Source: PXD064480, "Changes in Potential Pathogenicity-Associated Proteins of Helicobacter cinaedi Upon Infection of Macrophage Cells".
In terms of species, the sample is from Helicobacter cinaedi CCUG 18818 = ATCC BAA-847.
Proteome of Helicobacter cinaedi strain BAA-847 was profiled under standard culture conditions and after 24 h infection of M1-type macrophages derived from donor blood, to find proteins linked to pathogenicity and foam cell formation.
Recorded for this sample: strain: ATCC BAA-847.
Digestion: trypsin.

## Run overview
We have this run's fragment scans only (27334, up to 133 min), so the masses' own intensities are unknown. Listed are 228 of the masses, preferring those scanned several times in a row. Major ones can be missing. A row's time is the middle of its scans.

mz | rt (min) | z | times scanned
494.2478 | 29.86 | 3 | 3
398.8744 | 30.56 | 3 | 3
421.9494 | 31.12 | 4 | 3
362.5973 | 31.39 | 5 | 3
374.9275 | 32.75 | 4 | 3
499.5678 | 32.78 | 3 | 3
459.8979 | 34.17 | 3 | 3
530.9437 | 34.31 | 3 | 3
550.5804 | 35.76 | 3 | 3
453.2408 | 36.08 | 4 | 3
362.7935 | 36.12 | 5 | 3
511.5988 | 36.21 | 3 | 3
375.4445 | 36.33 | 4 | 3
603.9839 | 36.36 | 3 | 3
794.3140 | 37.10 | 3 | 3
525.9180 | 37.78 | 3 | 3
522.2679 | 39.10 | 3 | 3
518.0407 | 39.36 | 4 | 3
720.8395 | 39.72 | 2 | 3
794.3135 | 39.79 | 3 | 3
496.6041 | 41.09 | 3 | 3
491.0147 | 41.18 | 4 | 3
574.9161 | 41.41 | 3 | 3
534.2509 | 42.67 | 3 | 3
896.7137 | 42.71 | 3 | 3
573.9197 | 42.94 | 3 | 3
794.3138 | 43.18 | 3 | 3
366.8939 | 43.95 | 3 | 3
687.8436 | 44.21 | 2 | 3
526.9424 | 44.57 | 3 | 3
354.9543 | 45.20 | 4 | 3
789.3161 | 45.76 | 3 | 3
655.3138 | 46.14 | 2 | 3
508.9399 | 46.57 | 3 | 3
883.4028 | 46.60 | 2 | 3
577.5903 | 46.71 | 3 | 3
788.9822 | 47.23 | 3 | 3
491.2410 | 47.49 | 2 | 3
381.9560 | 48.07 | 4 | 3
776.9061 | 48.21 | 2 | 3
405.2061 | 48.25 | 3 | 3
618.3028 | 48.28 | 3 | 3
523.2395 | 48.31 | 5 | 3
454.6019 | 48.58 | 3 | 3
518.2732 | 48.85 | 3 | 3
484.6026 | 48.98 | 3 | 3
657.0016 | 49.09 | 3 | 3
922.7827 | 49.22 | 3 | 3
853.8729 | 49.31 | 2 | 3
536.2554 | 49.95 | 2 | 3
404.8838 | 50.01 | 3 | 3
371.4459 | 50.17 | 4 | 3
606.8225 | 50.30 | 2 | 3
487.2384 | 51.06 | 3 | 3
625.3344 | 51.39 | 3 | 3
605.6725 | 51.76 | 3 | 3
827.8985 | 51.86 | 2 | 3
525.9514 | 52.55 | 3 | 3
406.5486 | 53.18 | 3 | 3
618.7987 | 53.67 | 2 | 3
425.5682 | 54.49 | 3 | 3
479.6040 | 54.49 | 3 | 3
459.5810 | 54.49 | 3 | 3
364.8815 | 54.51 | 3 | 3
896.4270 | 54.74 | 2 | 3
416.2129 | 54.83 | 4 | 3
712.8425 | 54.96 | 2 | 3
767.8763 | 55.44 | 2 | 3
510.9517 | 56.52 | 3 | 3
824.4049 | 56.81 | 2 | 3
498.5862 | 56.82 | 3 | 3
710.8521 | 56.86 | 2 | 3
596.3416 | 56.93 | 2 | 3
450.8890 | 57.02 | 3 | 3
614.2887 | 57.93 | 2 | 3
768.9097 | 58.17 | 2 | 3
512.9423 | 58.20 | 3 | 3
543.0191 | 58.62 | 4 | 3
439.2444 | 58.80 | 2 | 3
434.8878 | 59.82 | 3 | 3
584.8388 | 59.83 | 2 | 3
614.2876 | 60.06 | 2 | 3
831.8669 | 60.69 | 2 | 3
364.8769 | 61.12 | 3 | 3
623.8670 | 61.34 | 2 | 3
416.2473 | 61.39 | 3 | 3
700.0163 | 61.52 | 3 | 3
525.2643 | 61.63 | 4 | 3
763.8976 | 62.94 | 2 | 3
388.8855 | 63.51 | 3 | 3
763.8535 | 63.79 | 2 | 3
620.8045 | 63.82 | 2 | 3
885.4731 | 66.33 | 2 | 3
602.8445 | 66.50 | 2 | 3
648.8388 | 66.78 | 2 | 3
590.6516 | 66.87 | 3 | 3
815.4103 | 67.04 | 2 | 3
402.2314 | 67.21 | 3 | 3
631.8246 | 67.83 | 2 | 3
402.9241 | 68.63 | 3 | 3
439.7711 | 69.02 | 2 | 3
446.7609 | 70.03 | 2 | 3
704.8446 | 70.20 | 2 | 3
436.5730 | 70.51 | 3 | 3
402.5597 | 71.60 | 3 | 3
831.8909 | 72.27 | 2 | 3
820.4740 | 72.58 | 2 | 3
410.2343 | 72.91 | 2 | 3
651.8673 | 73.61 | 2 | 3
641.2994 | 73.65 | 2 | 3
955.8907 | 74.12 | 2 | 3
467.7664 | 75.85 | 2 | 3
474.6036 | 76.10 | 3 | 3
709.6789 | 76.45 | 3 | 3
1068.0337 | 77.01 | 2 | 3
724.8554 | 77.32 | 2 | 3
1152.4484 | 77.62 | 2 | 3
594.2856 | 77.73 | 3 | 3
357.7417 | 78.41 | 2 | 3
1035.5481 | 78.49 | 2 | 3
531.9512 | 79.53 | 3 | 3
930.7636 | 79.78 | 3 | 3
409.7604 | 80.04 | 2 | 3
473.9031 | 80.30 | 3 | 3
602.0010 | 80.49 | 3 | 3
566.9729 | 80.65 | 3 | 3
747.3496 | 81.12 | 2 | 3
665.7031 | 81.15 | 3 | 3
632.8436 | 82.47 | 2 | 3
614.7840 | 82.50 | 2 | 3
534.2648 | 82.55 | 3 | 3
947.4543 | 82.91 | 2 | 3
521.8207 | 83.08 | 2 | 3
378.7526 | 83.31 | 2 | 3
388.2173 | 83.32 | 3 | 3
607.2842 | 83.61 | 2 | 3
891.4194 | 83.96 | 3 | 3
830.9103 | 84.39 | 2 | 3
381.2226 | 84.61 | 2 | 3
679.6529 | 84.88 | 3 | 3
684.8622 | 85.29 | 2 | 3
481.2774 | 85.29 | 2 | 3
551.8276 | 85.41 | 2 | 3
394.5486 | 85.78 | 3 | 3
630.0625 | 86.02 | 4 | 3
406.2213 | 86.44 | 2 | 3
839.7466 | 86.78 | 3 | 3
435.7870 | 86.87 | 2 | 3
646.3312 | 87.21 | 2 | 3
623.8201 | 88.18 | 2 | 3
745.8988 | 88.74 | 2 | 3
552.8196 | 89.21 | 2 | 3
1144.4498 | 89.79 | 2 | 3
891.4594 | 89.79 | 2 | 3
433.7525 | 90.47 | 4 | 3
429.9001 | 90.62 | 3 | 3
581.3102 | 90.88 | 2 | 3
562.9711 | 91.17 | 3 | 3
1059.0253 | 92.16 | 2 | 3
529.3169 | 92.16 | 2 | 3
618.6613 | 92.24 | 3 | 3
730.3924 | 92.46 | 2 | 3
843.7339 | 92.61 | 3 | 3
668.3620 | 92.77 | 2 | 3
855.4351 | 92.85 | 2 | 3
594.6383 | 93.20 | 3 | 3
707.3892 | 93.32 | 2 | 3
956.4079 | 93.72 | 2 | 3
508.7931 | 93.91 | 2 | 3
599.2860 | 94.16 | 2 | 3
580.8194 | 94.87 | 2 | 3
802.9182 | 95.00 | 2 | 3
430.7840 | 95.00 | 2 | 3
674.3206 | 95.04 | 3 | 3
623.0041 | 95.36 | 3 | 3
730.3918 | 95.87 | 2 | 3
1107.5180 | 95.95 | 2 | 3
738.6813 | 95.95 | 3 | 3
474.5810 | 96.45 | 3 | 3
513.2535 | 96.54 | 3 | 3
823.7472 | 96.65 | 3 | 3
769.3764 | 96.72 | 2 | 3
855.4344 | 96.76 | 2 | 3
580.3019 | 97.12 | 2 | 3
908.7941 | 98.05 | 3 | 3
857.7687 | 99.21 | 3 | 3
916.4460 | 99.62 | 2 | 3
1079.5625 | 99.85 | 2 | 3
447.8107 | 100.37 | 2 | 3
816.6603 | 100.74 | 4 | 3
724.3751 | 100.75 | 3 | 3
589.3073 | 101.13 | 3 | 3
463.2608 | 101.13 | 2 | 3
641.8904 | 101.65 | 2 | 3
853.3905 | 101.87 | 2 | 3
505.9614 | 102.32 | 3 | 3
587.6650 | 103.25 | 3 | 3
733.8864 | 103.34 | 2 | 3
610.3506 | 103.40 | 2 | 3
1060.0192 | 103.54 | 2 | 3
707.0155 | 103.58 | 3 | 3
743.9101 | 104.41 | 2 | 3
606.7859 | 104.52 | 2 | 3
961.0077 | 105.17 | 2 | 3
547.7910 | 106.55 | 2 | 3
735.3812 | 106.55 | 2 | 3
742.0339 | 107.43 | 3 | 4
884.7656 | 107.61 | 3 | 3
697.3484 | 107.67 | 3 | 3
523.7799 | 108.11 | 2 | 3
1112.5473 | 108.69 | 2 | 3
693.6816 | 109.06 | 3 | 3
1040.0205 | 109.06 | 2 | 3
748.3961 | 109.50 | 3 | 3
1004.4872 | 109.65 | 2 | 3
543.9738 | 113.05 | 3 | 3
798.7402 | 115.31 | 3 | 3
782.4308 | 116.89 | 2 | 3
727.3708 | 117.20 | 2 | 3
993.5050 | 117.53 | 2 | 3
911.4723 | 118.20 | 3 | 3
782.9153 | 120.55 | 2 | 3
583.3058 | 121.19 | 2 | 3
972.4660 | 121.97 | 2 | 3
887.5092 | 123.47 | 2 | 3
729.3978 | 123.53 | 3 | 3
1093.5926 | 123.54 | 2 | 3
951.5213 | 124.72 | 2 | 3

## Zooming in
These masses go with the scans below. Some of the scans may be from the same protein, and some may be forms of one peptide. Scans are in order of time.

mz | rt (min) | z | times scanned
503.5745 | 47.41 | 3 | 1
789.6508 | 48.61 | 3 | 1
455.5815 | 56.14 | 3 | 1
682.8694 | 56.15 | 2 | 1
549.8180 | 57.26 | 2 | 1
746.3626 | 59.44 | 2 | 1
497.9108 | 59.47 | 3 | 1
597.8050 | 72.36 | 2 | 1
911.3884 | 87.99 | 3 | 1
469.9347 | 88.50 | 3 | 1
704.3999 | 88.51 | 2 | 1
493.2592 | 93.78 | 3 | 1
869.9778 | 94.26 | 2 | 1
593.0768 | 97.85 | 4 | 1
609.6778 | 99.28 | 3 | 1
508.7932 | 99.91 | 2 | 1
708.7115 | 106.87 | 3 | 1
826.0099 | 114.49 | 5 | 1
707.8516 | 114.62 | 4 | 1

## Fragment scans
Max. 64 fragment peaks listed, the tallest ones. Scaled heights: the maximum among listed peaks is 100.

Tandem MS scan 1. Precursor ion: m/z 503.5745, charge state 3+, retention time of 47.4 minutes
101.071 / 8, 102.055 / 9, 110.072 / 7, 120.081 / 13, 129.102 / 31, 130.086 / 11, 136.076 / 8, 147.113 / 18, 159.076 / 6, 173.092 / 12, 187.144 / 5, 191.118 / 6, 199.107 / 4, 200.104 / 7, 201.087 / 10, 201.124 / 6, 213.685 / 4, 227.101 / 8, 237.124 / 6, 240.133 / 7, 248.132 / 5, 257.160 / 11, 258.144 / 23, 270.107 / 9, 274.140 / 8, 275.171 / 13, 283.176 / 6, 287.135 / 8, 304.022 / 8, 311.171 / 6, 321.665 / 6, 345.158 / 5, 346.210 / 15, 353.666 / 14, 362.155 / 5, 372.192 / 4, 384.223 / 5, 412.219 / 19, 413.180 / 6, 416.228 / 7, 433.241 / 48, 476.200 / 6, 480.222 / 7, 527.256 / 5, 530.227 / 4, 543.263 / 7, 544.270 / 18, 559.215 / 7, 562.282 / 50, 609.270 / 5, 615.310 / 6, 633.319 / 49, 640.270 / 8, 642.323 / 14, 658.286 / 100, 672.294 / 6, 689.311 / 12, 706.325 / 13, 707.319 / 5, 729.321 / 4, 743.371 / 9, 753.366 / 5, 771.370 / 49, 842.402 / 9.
Annotation:
147.113  y1 +K
480.222  y3 +WM(+15.99)
609.270  y4 +E
706.325  y5 +P
353.666  y5^2+
642.323  y11^2+
362.155  b3 +SHH
476.200  b4 +N
689.311  b7 +VGG
345.158  b7^2+
129.102  y1-H2O
130.086  y1-NH3
416.228  y3-CH4SO
321.665  y5-CH4SO^2+
633.319  y11-H2O^2+
672.294  b7-NH3
413.180  internal-PEW
102.055  imm. E
110.072  imm. H
Top hit: SHHNVGGLPEWM(+15.99)K via the M+1 peak
Certainty: very high, 98%
Other candidates: none
Source protein: GMP synthase [glutamine-hydrolyzing] (guaA, A0AAI8MMW1)

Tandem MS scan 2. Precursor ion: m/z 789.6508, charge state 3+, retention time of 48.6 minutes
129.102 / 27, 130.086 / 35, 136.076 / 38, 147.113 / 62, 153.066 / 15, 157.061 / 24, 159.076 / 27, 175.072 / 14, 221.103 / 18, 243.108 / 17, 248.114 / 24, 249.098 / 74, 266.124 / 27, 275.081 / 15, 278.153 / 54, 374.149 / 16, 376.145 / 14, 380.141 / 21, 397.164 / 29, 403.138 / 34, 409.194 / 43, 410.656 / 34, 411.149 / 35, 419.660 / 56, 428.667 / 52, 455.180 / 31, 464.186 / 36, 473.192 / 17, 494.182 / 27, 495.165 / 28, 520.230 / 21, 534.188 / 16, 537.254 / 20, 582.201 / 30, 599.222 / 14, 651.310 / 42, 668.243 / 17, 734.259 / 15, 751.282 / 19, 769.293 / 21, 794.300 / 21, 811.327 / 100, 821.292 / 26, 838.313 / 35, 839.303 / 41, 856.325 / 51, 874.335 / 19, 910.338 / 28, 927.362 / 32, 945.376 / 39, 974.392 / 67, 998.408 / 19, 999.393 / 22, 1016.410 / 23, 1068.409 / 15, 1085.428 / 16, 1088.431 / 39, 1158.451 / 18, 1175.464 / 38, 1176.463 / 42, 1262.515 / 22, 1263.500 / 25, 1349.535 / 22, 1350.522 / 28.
Annotation: -
Top hit: not identified

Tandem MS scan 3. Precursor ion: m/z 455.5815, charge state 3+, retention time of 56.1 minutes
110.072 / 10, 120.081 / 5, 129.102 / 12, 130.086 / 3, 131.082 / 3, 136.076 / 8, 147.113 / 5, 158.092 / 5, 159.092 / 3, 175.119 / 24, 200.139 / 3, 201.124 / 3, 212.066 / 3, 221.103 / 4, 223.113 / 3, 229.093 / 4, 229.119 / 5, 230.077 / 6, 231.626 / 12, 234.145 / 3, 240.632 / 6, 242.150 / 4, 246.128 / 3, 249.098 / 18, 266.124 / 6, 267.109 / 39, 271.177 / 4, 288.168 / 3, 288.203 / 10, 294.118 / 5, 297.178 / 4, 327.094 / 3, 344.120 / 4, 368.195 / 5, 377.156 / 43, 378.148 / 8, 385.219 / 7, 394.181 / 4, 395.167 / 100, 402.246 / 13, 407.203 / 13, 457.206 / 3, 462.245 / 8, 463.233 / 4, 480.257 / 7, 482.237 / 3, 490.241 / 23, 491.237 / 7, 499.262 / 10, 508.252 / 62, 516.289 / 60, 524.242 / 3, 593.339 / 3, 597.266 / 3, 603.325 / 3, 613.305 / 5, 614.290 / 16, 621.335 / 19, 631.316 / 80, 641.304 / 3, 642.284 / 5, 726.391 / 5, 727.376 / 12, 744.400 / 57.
Annotation:
175.119  y1 +R
288.203  y2 +L
402.246  y3 +N
516.289  y4 +N
631.316  y5 +D
744.400  y6 +L
267.109  b2 +EH
395.167  b3 +Q
508.252  b4 +I
621.335  b5 +I
158.092  y1-NH3
271.177  y2-NH3
385.219  y3-NH3
499.262  y4-NH3
613.305  y5-H2O
614.290  y5-NH3
726.391  y6-H2O
727.376  y6-NH3
249.098  b2-H2O
377.156  b3-H2O
490.241  b4-H2O
603.325  b5-H2O
480.257  a4
593.339  a5
201.124  internal-LD-CO
229.093  internal-NN
229.119  internal-LD
230.077  internal-DN
242.150  internal-QI
266.124  internal-HQ
344.120  internal-DNN
457.206  internal-LDNN
110.072  imm. H
Top hit: EHQIILDNNLR
Certainty: very high, 99%
Other candidates: none
Source protein: Uncharacterized protein (HCBAA847_2126, A0AAI8QHS9)

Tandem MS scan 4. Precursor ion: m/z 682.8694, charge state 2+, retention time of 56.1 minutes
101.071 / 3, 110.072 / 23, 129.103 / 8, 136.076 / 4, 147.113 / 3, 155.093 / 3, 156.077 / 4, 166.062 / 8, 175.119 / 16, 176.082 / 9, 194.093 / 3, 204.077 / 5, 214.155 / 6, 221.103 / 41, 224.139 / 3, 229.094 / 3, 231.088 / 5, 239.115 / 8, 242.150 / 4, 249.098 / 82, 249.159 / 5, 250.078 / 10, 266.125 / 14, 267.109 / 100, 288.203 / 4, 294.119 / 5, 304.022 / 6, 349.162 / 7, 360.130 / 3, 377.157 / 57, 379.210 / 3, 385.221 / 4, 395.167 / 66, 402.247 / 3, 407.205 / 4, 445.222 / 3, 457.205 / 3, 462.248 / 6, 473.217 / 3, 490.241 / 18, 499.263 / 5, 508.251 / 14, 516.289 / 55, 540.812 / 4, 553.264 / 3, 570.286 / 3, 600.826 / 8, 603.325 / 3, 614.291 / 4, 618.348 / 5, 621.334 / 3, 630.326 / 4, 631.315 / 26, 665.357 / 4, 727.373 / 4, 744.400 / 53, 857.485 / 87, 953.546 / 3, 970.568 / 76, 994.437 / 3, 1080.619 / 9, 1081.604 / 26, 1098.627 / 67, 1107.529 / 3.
The same neutral mass as scan 3, in a different charge state and at about the same time. The peaks in common include scan 3's b4, b5, y1, y2, y3, y4, y5 and y6.
Annotation:
175.119  y1 +R
288.203  y2 +L
402.247  y3 +N
516.289  y4 +N
631.315  y5 +D
744.400  y6 +L
857.485  y7 +I
970.568  y8 +I
1098.627  y9 +Q
618.348  y10^2+ +H
267.109  b2 +EH
395.167  b3 +Q
508.251  b4 +I
621.334  b5 +I
385.221  y3-NH3
499.263  y4-NH3
614.291  y5-NH3
727.373  y6-NH3
953.546  y8-NH3
1080.619  y9-H2O
1081.604  y9-NH3
540.812  y9-H2O^2+
249.098  b2-H2O
377.157  b3-H2O
490.241  b4-H2O
603.325  b5-H2O
239.115  a2
214.155  internal-QI-CO
229.094  internal-NN
242.150  internal-QI
266.125  internal-HQ
379.210  internal-HQI
457.205  internal-LDNN
101.071  imm. Q
110.072  imm. H
Top hit: EHQIILDNNLR
Certainty: very high, 99%
Other candidates: none
Source protein: Uncharacterized protein (HCBAA847_2126, A0AAI8QHS9)

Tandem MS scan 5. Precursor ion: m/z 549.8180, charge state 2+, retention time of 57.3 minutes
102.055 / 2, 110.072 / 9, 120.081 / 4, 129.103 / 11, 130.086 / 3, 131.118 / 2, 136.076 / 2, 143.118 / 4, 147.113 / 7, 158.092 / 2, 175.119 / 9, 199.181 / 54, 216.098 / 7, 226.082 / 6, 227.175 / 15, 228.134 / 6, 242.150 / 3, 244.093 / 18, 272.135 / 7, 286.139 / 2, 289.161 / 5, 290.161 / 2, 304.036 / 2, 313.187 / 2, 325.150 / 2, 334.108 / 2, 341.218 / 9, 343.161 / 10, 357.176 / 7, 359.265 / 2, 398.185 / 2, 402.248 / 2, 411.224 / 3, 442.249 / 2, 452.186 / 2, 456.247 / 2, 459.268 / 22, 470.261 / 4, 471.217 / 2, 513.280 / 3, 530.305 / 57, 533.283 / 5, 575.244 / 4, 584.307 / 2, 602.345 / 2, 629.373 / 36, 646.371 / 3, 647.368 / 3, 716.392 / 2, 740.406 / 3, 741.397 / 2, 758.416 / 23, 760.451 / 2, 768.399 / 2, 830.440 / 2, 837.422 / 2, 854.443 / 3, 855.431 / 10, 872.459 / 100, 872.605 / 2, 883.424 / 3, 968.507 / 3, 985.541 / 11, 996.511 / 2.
Annotation:
175.119  y1 +R
289.161  y2 +N
402.248  y3 +I
459.268  y4 +G
530.305  y5 +A
629.373  y6 +V
758.416  y7 +E
872.459  y8 +N
985.541  y9 +I
227.175  b2 +II
341.218  b3 +N
470.261  b4 +E
158.092  y1-NH3
272.135  y2-NH3
513.280  y5-NH3
740.406  y7-H2O
854.443  y8-H2O
855.431  y8-NH3
968.507  y9-NH3
199.181  a2
216.098  internal-NE-CO
226.082  internal-NE-H2O
228.134  internal-IN
242.150  internal-AGI
244.093  internal-NE
325.150  internal-NEV-H2O
343.161  internal-NEV
357.176  internal-INE
456.247  internal-INEV
102.055  imm. E
Top hit: IINEVAGINR
Certainty: very high, 99%
Other candidates: none
Source protein: GMP synthase [glutamine-hydrolyzing] (guaA, A0AAI8MMW1)

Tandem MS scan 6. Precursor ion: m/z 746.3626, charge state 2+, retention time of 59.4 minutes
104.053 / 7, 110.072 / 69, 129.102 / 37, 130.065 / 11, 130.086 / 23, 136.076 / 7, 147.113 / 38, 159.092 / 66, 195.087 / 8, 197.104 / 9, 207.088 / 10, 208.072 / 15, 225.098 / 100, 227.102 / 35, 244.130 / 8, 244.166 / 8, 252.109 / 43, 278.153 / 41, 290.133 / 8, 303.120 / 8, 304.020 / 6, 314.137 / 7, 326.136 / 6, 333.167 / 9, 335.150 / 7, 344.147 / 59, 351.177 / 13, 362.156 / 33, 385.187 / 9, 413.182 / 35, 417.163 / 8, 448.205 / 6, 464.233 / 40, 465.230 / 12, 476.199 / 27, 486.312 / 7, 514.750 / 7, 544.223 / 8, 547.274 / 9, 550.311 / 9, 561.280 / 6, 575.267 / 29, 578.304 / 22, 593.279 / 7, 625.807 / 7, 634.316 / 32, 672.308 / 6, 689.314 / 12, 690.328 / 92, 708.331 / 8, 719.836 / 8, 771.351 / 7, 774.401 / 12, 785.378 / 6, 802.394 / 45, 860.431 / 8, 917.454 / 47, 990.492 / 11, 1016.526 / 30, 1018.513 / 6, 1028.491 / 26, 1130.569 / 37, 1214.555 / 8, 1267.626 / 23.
Annotation:
147.113  y1 +K
278.153  y2 +M
464.233  y3 +W
593.279  y4 +E
690.328  y5 +P
860.431  y7 +GL
917.454  y8 +G
1016.526  y9 +V
1130.569  y10 +N
1267.626  y11 +H
634.316  y11^2+
225.098  b2 +SH
362.156  b3 +H
476.199  b4 +N
575.267  b5 +V
689.314  b7 +GG
802.394  b8 +L
1028.491  b10 +PE
514.750  b10^2+
129.102  y1-H2O
130.086  y1-NH3
625.807  y11-NH3^2+
207.088  b2-H2O
344.147  b3-H2O
197.104  a2
448.205  a4
547.274  a5
774.401  a8
227.102  internal-PE
252.109  internal-HN
351.177  internal-HNV
413.182  internal-PEW
544.223  internal-PEWM
104.053  imm. M
110.072  imm. H
159.092  imm. W
Top hit: SHHNVGGLPEWMK
Certainty: very high, 99%
Other candidates: none
Source protein: GMP synthase [glutamine-hydrolyzing] (guaA, A0AAI8MMW1)

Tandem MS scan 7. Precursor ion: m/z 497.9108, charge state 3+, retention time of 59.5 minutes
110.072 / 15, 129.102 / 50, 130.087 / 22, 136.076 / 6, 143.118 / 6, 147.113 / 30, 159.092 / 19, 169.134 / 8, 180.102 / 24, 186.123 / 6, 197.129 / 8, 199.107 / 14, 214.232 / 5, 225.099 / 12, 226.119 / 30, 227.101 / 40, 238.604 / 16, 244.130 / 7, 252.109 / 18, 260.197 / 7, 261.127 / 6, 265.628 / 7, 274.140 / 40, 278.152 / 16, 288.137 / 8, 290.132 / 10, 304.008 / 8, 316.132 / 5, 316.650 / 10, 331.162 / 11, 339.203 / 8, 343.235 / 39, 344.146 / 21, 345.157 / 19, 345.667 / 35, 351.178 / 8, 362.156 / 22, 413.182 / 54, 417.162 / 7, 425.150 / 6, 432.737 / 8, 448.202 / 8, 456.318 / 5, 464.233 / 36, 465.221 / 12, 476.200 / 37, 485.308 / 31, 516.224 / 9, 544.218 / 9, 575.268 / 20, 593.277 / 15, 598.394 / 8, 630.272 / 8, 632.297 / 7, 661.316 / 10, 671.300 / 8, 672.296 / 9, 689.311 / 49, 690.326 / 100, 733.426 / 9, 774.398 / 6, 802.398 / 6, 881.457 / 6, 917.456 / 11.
Same neutral mass as scan 6, in a different charge state and at about the same time. The peaks in common include scan 6's b7, b8, y1, y2, y3, y4, y5 and y8.
Annotation:
147.113  y1 +K
278.152  y2 +M
464.233  y3 +W
593.277  y4 +E
690.326  y5 +P
345.667  y5^2+
917.456  y8 +GGL
225.099  b2 +SH
362.156  b3 +H
476.200  b4 +N
238.604  b4^2+
575.268  b5 +V
288.137  b5^2+
632.297  b6 +G
316.650  b6^2+
689.311  b7 +G
345.157  b7^2+
802.398  b8 +L
129.102  y1-H2O
130.087  y1-NH3
261.127  y2-NH3
344.146  b3-H2O
671.300  b7-H2O
448.202  a4
661.316  a7
774.398  a8
199.107  internal-PE-CO
227.101  internal-PE
252.109  internal-HN
316.132  internal-EW
351.178  internal-HNV
413.182  internal-PEW
110.072  imm. H
159.092  imm. W
Top hit: SHHNVGGLPEWMK
Certainty: very high, 99%
Other candidates: none
Source protein: GMP synthase [glutamine-hydrolyzing] (guaA, A0AAI8MMW1)

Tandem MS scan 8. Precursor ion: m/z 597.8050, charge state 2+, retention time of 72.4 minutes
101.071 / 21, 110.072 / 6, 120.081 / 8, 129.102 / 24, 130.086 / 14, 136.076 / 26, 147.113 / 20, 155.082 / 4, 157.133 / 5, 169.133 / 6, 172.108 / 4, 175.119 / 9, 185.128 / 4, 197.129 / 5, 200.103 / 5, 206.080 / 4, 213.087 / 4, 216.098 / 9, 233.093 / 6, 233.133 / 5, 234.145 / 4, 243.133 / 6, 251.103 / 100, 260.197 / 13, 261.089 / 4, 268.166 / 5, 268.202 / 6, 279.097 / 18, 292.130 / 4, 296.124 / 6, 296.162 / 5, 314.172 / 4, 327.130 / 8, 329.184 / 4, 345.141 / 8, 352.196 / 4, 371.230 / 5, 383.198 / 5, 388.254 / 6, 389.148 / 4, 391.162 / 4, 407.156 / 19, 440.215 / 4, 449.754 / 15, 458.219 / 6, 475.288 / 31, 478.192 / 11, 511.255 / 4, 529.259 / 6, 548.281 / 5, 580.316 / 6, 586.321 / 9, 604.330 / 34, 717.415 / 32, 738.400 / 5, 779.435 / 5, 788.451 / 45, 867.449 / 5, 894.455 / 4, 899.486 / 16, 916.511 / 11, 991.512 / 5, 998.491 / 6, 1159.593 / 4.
Annotation:
147.113  y1 +K
260.197  y2 +L
388.254  y3 +Q
475.288  y4 +S
604.330  y5 +E
717.415  y6 +I
788.451  y7 +A
916.511  y8 +Q
279.097  b2 +DY
407.156  b3 +Q
478.192  b4 +A
129.102  y1-H2O
130.086  y1-NH3
371.230  y3-NH3
586.321  y5-H2O
899.486  y8-NH3
449.754  y8-H2O^2+
261.089  b2-H2O
389.148  b3-H2O
251.103  a2
157.133  internal-AI-CO
172.108  internal-QA-CO
185.128  internal-AI
200.103  internal-QA
216.098  internal-SQ
243.133  internal-IE
292.130  internal-YQ
296.162  internal-AIE-H2O
314.172  internal-AIE
327.130  internal-ESQ-H2O
329.184  internal-SQL
345.141  internal-ESQ
101.071  imm. Q
136.076  imm. Y
Top hit: DYQAIESQLK
Certainty: very high, 99%
Other candidates: none
Source protein: Uncharacterized protein (HCBAA847_2126, A0AAI8QHS9)

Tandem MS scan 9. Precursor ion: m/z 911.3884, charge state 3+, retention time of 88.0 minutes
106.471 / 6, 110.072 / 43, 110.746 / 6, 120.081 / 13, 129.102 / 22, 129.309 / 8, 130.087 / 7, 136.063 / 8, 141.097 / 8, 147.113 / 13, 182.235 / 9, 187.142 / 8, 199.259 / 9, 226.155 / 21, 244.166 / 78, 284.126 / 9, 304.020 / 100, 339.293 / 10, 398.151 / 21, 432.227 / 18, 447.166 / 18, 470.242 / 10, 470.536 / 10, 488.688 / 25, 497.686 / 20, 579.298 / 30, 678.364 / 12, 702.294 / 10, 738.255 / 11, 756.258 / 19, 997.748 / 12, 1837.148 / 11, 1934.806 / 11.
Annotation: -
Top hit: no peptide assigned

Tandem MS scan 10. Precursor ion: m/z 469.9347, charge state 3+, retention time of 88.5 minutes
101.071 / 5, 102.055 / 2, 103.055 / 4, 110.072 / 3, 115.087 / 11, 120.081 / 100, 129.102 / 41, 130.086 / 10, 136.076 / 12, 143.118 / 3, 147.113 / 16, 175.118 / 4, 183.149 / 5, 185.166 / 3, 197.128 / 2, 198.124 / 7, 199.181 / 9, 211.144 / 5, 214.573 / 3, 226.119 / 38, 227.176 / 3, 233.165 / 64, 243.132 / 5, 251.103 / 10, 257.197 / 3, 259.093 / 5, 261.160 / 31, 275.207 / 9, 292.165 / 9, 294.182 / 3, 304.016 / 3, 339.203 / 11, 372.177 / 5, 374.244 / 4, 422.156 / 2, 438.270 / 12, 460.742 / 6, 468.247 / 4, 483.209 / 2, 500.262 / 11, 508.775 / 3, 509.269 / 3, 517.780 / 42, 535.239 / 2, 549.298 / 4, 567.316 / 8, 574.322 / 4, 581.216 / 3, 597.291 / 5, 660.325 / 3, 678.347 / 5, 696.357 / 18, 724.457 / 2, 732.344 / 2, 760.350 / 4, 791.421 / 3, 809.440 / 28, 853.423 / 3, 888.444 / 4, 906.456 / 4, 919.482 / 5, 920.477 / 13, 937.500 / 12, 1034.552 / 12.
Annotation:
147.113  y1 +K
275.207  y2 +K
438.270  y3 +Y
567.316  y4 +E
696.357  y5 +E
809.440  y6 +I
937.500  y7 +Q
1034.552  y8 +P
517.780  y8^2+
574.322  y9^2+ +L
261.160  b2 +FL
374.244  b3 +L
129.102  y1-H2O
130.086  y1-NH3
257.197  y2-H2O
549.298  y4-H2O
678.347  y5-H2O
919.482  y7-H2O
920.477  y7-NH3
460.742  y7-NH3^2+
508.775  y8-H2O^2+
509.269  y8-NH3^2+
233.165  a2
183.149  internal-LP-CO
198.124  internal-PQ-CO
199.181  internal-LL-CO
211.144  internal-LP
226.119  internal-PQ
227.176  internal-LL
243.132  internal-IE
259.093  internal-EE
292.165  internal-YK
339.203  internal-LPQ
372.177  internal-IEE
422.156  internal-EEY
468.247  internal-PQIE
535.239  internal-IEEY
597.291  internal-PQIEE
760.350  internal-PQIEEY
101.071  imm. Q
102.055  imm. E
120.081  imm. F
136.076  imm. Y
Top hit: FLLPQIEEYKK
Certainty: very high, 99%
Other candidates: none
Source protein: Uncharacterized protein (HCBAA847_2126, A0AAI8QHS9)

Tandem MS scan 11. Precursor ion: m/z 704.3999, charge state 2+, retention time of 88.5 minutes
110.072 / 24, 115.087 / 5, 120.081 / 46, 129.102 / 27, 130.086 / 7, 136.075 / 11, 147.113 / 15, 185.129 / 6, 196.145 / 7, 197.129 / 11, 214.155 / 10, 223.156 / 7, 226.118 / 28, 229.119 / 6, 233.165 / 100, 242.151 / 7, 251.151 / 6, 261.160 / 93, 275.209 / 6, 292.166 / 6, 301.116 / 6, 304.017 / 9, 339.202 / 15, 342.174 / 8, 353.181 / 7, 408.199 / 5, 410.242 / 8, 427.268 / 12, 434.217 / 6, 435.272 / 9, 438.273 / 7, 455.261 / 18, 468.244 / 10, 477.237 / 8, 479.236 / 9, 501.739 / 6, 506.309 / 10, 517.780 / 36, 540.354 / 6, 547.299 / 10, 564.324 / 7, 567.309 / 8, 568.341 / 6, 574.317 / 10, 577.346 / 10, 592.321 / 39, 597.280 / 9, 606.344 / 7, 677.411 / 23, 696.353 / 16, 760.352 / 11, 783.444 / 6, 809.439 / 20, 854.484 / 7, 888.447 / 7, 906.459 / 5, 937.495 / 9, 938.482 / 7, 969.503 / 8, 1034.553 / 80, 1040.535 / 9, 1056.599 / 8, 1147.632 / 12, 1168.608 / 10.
The same neutral mass as scan 10, in a different charge state and at about the same time. Shared peaks include scan 10's y3, y4, y5, y6, y7, y8, y8^2+ and y9^2+.
Annotation:
147.113  y1 +K
275.209  y2 +K
438.273  y3 +Y
567.309  y4 +E
696.353  y5 +E
809.439  y6 +I
937.495  y7 +Q
1034.553  y8 +P
517.780  y8^2+
1147.632  y9 +L
574.317  y9^2+
261.160  b2 +FL
129.102  y1-H2O
130.086  y1-NH3
233.165  a2
214.155  internal-QI-CO
226.118  internal-PQ
242.151  internal-QI
292.166  internal-YK
339.202  internal-LPQ
468.244  internal-PQIE
760.352  internal-PQIEEY
120.081  imm. F
136.075  imm. Y
Top hit: FLLPQIEEYKK
Certainty: very high, 99%
Other candidates: none
Source protein: Uncharacterized protein (HCBAA847_2126, A0AAI8QHS9)

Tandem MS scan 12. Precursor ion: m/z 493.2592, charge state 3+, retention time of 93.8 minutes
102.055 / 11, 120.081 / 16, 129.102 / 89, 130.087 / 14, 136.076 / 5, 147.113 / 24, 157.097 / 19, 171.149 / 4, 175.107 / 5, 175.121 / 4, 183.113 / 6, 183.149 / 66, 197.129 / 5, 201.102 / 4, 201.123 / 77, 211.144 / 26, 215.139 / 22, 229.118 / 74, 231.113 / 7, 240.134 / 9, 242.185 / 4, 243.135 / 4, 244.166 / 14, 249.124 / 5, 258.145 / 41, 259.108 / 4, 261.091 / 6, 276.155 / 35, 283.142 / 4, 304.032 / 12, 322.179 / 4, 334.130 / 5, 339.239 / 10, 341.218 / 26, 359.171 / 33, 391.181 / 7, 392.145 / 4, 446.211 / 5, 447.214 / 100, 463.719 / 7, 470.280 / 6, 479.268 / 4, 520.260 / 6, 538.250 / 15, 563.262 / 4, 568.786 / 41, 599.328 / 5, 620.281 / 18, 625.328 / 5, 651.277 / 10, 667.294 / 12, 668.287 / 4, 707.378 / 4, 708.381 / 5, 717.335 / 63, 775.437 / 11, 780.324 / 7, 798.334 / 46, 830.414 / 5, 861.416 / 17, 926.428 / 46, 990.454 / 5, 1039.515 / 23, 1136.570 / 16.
Annotation:
147.113  y1 +K
276.155  y2 +E
391.181  y3 +D
538.250  y4 +F
667.294  y5 +E
798.334  y6 +M
926.428  y7 +K
463.719  y7^2+
1039.515  y8 +L
520.260  y8^2+
1136.570  y9 +P
568.786  y9^2+
625.328  y10^2+ +L
229.118  b2 +VE
129.102  y1-H2O
130.087  y1-NH3
258.145  y2-H2O
780.324  y6-H2O
201.123  a2
183.149  internal-LP-CO
211.144  internal-LP
215.139  internal-EL-CO
242.185  internal-LK
243.135  internal-EL
261.091  internal-ME
339.239  internal-PLK
392.145  internal-EFD
470.280  internal-PLKM
102.055  imm. E
120.081  imm. F
Top hit: VELPLKMEFDEK
Certainty: very high, 99%
Other candidates: none
Source protein: Uncharacterized protein (HCBAA847_2126, A0AAI8QHS9)

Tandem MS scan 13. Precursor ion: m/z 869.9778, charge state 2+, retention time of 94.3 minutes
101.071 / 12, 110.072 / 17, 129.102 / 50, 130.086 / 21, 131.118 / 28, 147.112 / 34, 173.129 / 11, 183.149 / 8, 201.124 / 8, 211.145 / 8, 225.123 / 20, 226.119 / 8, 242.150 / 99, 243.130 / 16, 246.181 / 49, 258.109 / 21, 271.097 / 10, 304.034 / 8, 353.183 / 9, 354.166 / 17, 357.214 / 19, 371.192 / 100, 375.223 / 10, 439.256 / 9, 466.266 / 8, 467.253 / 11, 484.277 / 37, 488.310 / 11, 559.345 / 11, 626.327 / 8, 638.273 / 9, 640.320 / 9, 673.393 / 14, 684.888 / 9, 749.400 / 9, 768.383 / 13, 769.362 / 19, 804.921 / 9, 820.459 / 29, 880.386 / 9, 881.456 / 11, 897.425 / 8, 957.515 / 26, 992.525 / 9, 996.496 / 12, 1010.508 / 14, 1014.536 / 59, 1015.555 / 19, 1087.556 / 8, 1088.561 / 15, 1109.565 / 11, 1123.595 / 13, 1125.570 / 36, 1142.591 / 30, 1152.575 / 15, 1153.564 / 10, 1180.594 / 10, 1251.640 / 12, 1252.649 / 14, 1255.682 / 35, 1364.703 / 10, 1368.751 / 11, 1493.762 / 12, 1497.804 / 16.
Annotation:
147.112  y1 +K
246.181  y2 +V
375.223  y3 +E
488.310  y4 +L
559.345  y5 +A
673.393  y6 +N
820.459  y7 +F
957.515  y8 +H
1014.536  y9 +G
1142.591  y10 +Q
1255.682  y11 +L
1368.751  y12 +L
684.888  y12^2+
1497.804  y13 +E
749.400  y13^2+
242.150  b2 +LQ
371.192  b3 +E
484.277  b4 +L
1180.594  b10
1251.640  b11 +A
626.327  b11^2+
1493.762  b13 +LE
129.102  y1-H2O
130.086  y1-NH3
357.214  y3-H2O
1125.570  y10-NH3
804.921  y14-NH3^2+
225.123  b2-NH3
353.183  b3-H2O
354.166  b3-NH3
466.266  b4-H2O
467.253  b4-NH3
258.109  internal-QE
101.071  imm. Q
110.072  imm. H
1252.649  b11 13C
Top hit: LQELLQGHFNALEVK
Certainty: very high, 99%
Other candidates: none
Source protein: Uncharacterized protein (HCBAA847_2126, A0AAI8QHS9)

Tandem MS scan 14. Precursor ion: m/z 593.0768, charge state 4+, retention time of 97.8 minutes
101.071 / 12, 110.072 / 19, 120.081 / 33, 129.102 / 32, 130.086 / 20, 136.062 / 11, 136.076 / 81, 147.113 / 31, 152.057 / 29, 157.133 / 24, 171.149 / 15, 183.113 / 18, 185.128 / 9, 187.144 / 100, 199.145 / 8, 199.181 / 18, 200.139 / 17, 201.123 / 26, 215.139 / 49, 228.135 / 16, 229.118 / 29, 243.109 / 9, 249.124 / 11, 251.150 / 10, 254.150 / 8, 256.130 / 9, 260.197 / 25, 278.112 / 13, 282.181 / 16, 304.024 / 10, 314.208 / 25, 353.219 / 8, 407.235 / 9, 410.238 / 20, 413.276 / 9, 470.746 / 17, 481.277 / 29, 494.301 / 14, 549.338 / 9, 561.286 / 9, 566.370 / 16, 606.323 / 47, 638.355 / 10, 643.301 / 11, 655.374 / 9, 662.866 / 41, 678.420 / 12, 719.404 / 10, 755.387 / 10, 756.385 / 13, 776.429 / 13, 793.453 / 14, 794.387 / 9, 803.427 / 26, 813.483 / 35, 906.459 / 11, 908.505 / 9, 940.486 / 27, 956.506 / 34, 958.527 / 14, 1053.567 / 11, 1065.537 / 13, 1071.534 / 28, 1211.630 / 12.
Annotation:
147.113  y1 +K
260.197  y2 +L
561.286  y5 +GDE
803.427  y7 +NK
940.486  y8 +H
470.746  y8^2+
1053.567  y9 +I
1211.630  y11 +SA
606.323  y11^2+
662.866  y12^2+ +L
719.404  y13^2+ +I
776.429  y14^2+ +N
215.139  b2 +TL
314.208  b3 +V
413.276  b4 +V
655.374  b6 +QN
129.102  y1-H2O
130.086  y1-NH3
638.355  b6-NH3
187.144  a2
157.133  internal-AI-CO
171.149  internal-VV-CO
183.113  internal-LS-H2O
185.128  internal-AI
199.145  internal-VV
200.139  internal-VQ-CO
201.123  internal-LS
228.135  internal-VQ
243.109  internal-QN
251.150  internal-IH
278.112  internal-NY
101.071  imm. Q
110.072  imm. H
136.076  imm. Y
Top hit: TLVVQNYNILSAIHNKGDELK
Certainty: very high, 99%
Other candidates: none
Source protein: Uncharacterized protein (HCBAA847_2126, A0AAI8QHS9)

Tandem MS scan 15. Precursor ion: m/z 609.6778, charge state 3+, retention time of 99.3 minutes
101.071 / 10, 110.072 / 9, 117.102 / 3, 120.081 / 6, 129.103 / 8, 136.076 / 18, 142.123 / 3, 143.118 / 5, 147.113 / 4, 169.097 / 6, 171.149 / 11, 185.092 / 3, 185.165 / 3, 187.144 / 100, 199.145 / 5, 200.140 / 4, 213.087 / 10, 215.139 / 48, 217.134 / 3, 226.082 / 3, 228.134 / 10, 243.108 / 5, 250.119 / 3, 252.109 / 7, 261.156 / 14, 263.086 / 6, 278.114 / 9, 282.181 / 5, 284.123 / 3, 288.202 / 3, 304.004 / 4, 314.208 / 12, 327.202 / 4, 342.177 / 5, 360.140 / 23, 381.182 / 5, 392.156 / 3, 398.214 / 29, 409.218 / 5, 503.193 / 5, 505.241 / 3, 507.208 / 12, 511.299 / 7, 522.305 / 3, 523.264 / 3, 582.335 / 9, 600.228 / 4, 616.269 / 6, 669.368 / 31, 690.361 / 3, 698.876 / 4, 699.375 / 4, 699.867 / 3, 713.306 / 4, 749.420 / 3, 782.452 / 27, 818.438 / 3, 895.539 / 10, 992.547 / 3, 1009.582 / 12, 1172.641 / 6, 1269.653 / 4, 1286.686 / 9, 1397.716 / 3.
Relative to scan 14, the neutral mass is about 542.27 Da lighter. Recurring here: scan 14's b2, b3 and y1. Moved by the same mass: scan 14's y7 to 261.156 (y2 here), y8 to 398.214 (y3 here), y9 to 511.299 (y4 here), y11 to 669.368 (y6 here).
Annotation:
147.113  y1 +K
261.156  y2 +N
398.214  y3 +H
511.299  y4 +I
582.335  y5 +A
669.368  y6 +S
782.452  y7 +L
895.539  y8 +I
1009.582  y9 +N
1172.641  y10 +Y
1286.686  y11 +N
215.139  b2 +TL
314.208  b3 +V
818.438  b7
129.103  y1-H2O
992.547  y9-NH3
1269.653  y11-NH3
1397.716  y12-NH3
698.876  y12-H2O^2+
187.144  a2
171.149  internal-VV-CO
199.145  internal-VV
200.140  internal-VQ-CO
228.134  internal-VQ
243.108  internal-QN
250.119  internal-NY-CO
252.109  internal-HN
278.114  internal-NY
327.202  internal-VVQ
342.177  internal-VQN
392.156  internal-NYN
409.218  internal-SAIH
505.241  internal-VQNY
101.071  imm. Q
110.072  imm. H
136.076  imm. Y
699.375  y12-H2O^2+ 13C
Top hit: TLVVQNYNILSAIHNK
Certainty: very high, 99%
Other candidates: none
Source protein: Uncharacterized protein (HCBAA847_2126, A0AAI8QHS9)
Probably mixed in: DSNDPAIFPDE/2 at m/z 610.26, with y2 263.086, y3 360.140, y4 507.208, b6 600.228, b7 713.306

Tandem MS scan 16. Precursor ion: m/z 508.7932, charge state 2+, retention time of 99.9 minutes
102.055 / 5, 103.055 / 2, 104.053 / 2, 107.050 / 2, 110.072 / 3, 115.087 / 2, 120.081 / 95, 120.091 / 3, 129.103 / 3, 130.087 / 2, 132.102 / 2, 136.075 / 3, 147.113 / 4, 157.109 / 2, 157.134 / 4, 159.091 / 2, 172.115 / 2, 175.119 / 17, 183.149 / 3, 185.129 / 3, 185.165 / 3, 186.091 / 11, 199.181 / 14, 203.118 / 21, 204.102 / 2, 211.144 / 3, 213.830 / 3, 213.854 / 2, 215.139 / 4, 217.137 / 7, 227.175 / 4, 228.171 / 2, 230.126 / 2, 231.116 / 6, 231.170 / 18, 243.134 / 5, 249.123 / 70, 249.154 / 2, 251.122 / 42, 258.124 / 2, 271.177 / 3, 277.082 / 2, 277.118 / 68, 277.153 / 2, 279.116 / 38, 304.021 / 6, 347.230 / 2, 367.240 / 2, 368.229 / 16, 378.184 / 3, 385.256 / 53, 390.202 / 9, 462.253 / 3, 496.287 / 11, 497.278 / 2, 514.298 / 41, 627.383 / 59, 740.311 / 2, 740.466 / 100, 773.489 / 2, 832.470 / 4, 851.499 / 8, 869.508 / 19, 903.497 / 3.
Annotation:
175.119  y1 +R
385.256  y3 +PL
514.298  y4 +E
627.383  y5 +I
740.466  y6 +L
869.508  y7 +E
277.118  b2 +FE
390.202  b3 +L
157.109  y1-H2O
271.177  y2-NH3
368.229  y3-NH3
496.287  y4-H2O
851.499  y7-H2O
249.123  a2
183.149  internal-PL-CO
199.181  internal-LI-CO
211.144  internal-PL
215.139  internal-EL-CO
227.175  internal-LI
243.134  internal-EL
102.055  imm. E
120.081  imm. F
Top hit: FELIEPLR
Certainty: very high, 99%
Other candidates: none
Source protein: GMP synthase [glutamine-hydrolyzing] (guaA, A0AAI8MMW1)

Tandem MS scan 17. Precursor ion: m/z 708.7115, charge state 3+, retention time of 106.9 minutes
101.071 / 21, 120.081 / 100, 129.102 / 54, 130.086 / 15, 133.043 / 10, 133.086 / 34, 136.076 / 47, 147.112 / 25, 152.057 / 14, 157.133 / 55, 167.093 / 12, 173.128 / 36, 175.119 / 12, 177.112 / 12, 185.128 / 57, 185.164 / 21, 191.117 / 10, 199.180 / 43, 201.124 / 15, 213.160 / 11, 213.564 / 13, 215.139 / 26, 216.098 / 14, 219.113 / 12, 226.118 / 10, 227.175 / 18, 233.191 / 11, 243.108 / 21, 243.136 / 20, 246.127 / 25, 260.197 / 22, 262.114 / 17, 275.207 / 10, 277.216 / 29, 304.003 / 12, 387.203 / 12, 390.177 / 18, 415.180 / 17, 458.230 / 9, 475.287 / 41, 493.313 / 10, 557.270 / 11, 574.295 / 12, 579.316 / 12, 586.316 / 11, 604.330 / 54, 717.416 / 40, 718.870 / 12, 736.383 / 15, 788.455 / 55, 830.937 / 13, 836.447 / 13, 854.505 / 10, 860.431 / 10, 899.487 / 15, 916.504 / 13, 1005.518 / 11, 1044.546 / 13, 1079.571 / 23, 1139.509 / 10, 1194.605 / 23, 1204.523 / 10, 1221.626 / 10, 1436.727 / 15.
Annotation:
147.112  y1 +K
260.197  y2 +L
475.287  y4 +SQ
604.330  y5 +E
717.416  y6 +I
788.455  y7 +A
916.504  y8 +Q
1079.571  y9 +Y
1194.605  y10 +D
1436.727  y12 +NK
718.870  y12^2+
1005.518  y17^2+
185.128  b2 +IA
574.295  b5 +FNQ
1044.546  b9
129.102  y1-H2O
130.086  y1-NH3
586.316  y5-H2O
899.487  y8-NH3
830.937  y14-NH3^2+
557.270  b5-NH3
157.133  a2
191.117  internal-AF-CO
215.139  internal-IE-CO
216.098  internal-SQ
219.113  internal-AF
243.108  internal-NQ
243.136  internal-IE
390.177  internal-FNQ
101.071  imm. Q
120.081  imm. F
136.076  imm. Y
Top hit: IAFNQINKDYQAIESQLK via the M+1 peak
Certainty: very high, 99%
Other candidates: none
Source protein: Uncharacterized protein (HCBAA847_2126, A0AAI8QHS9)

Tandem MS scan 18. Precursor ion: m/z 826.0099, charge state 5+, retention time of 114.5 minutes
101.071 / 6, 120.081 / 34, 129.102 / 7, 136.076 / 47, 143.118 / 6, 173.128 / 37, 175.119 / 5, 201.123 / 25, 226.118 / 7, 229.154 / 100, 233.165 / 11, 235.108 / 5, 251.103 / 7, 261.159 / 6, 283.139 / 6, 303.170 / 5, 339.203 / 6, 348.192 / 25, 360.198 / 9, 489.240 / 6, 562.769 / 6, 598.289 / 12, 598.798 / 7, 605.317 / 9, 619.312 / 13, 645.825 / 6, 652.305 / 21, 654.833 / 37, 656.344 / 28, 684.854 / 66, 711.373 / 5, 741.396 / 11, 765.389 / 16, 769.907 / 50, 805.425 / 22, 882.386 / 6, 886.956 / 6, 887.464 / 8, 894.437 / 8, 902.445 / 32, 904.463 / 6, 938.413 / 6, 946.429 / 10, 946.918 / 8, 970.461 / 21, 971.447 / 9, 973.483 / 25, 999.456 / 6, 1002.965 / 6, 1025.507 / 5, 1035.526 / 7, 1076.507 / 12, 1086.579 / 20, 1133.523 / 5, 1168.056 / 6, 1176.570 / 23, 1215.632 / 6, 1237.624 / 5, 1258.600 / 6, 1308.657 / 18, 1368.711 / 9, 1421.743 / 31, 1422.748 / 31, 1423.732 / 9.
Annotation: -
Top hit: no reliable match

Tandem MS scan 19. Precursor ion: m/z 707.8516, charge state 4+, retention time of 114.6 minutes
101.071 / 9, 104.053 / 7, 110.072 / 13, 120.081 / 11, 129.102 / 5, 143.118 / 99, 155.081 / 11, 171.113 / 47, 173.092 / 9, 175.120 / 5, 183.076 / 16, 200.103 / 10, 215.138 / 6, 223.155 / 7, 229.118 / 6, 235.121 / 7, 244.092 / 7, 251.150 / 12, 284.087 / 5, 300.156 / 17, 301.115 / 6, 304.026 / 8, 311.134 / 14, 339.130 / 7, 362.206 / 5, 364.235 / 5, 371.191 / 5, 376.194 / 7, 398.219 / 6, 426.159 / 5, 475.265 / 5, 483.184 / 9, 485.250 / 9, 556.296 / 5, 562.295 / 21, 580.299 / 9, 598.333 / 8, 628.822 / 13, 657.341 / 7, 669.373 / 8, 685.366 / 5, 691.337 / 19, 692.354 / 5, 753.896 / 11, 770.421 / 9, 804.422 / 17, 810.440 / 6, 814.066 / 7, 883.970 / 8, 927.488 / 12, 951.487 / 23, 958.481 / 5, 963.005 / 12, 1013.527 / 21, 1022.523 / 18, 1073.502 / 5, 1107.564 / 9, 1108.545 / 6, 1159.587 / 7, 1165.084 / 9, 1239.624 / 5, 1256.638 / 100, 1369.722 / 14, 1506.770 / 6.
Annotation:
175.120  y1 +R
376.194  y3 +SN
475.265  y4 +V
562.295  y5 +S
691.337  y6 +E
804.422  y7 +L
951.487  y8 +F
1022.523  y9 +A
1159.587  y10 +H
580.299  y10^2+
1256.638  y11 +P
628.822  y11^2+
1369.722  y12 +L
685.366  y12^2+
1506.770  y13 +H
753.896  y13^2+
810.440  y14^2+ +L
883.970  y15^2+ +F
927.488  y16^2+ +S
963.005  y17^2+ +A
1013.527  y18^2+ +T
1107.564  y20^2+ +GM
1165.084  y21^2+ +D
171.113  b2 +AV
300.156  b3 +E
371.191  b4 +A
1239.624  y11-NH3
143.118  a2
155.081  internal-TA-H2O
173.092  internal-TA
200.103  internal-AQ
223.155  internal-LH-CO
229.118  internal-VE
235.121  internal-PH
244.092  internal-QD
251.150  internal-LH
301.115  internal-QDG
364.235  internal-LHL
398.219  internal-FLH
485.250  internal-SFLH
101.071  imm. Q
104.053  imm. M
110.072  imm. H
120.081  imm. F
Top hit: AVEAQDGMTASFLHLPHAFLESVSNR via the M+1 peak
Certainty: very high, 99%
Other candidates: none
Source protein: GMP synthase [glutamine-hydrolyzing] (guaA, A0AAI8MMW1)

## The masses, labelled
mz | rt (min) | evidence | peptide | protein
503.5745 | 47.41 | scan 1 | SHHNVGGLPEWM(+15.99)K via the M+1 peak | guaA
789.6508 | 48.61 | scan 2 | unknown | -
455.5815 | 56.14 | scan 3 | EHQIILDNNLR | Uncharacterized protein (A0AAI8QHS9)
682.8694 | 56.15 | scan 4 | EHQIILDNNLR | Uncharacterized protein (A0AAI8QHS9)
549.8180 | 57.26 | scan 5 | IINEVAGINR | guaA
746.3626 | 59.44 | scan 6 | SHHNVGGLPEWMK | guaA
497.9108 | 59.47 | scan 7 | SHHNVGGLPEWMK | guaA
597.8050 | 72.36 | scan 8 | DYQAIESQLK | Uncharacterized protein (A0AAI8QHS9)
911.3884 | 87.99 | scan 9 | unknown | -
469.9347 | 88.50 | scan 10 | FLLPQIEEYKK | Uncharacterized protein (A0AAI8QHS9)
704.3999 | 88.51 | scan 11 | FLLPQIEEYKK | Uncharacterized protein (A0AAI8QHS9)
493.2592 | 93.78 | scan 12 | VELPLKMEFDEK | Uncharacterized protein (A0AAI8QHS9)
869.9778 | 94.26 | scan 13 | LQELLQGHFNALEVK | Uncharacterized protein (A0AAI8QHS9)
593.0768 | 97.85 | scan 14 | TLVVQNYNILSAIHNKGDELK | Uncharacterized protein (A0AAI8QHS9)
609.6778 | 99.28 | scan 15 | TLVVQNYNILSAIHNK | Uncharacterized protein (A0AAI8QHS9)
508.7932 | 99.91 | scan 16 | FELIEPLR | guaA
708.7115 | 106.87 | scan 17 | IAFNQINKDYQAIESQLK via the M+1 peak | Uncharacterized protein (A0AAI8QHS9)
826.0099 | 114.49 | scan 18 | unknown | -
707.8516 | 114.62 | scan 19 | AVEAQDGMTASFLHLPHAFLESVSNR via the M+1 peak | guaA

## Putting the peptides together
- Scans 1, 5, 6, 7, 16 and 19: 4 peptides of GMP synthase [glutamine-hydrolyzing] (guaA, A0AAI8MMW1). These scans cover residues 415-435 and 532-567 of its 583 residues.
- Scans 3, 4, 8, 10, 11, 12, 13, 14, 15 and 17: 8 peptides of Uncharacterized protein (HCBAA847_2126, A0AAI8QHS9). These scans cover residues 31-41, 51-104, 147-158 and 177-187 of its 193 residues.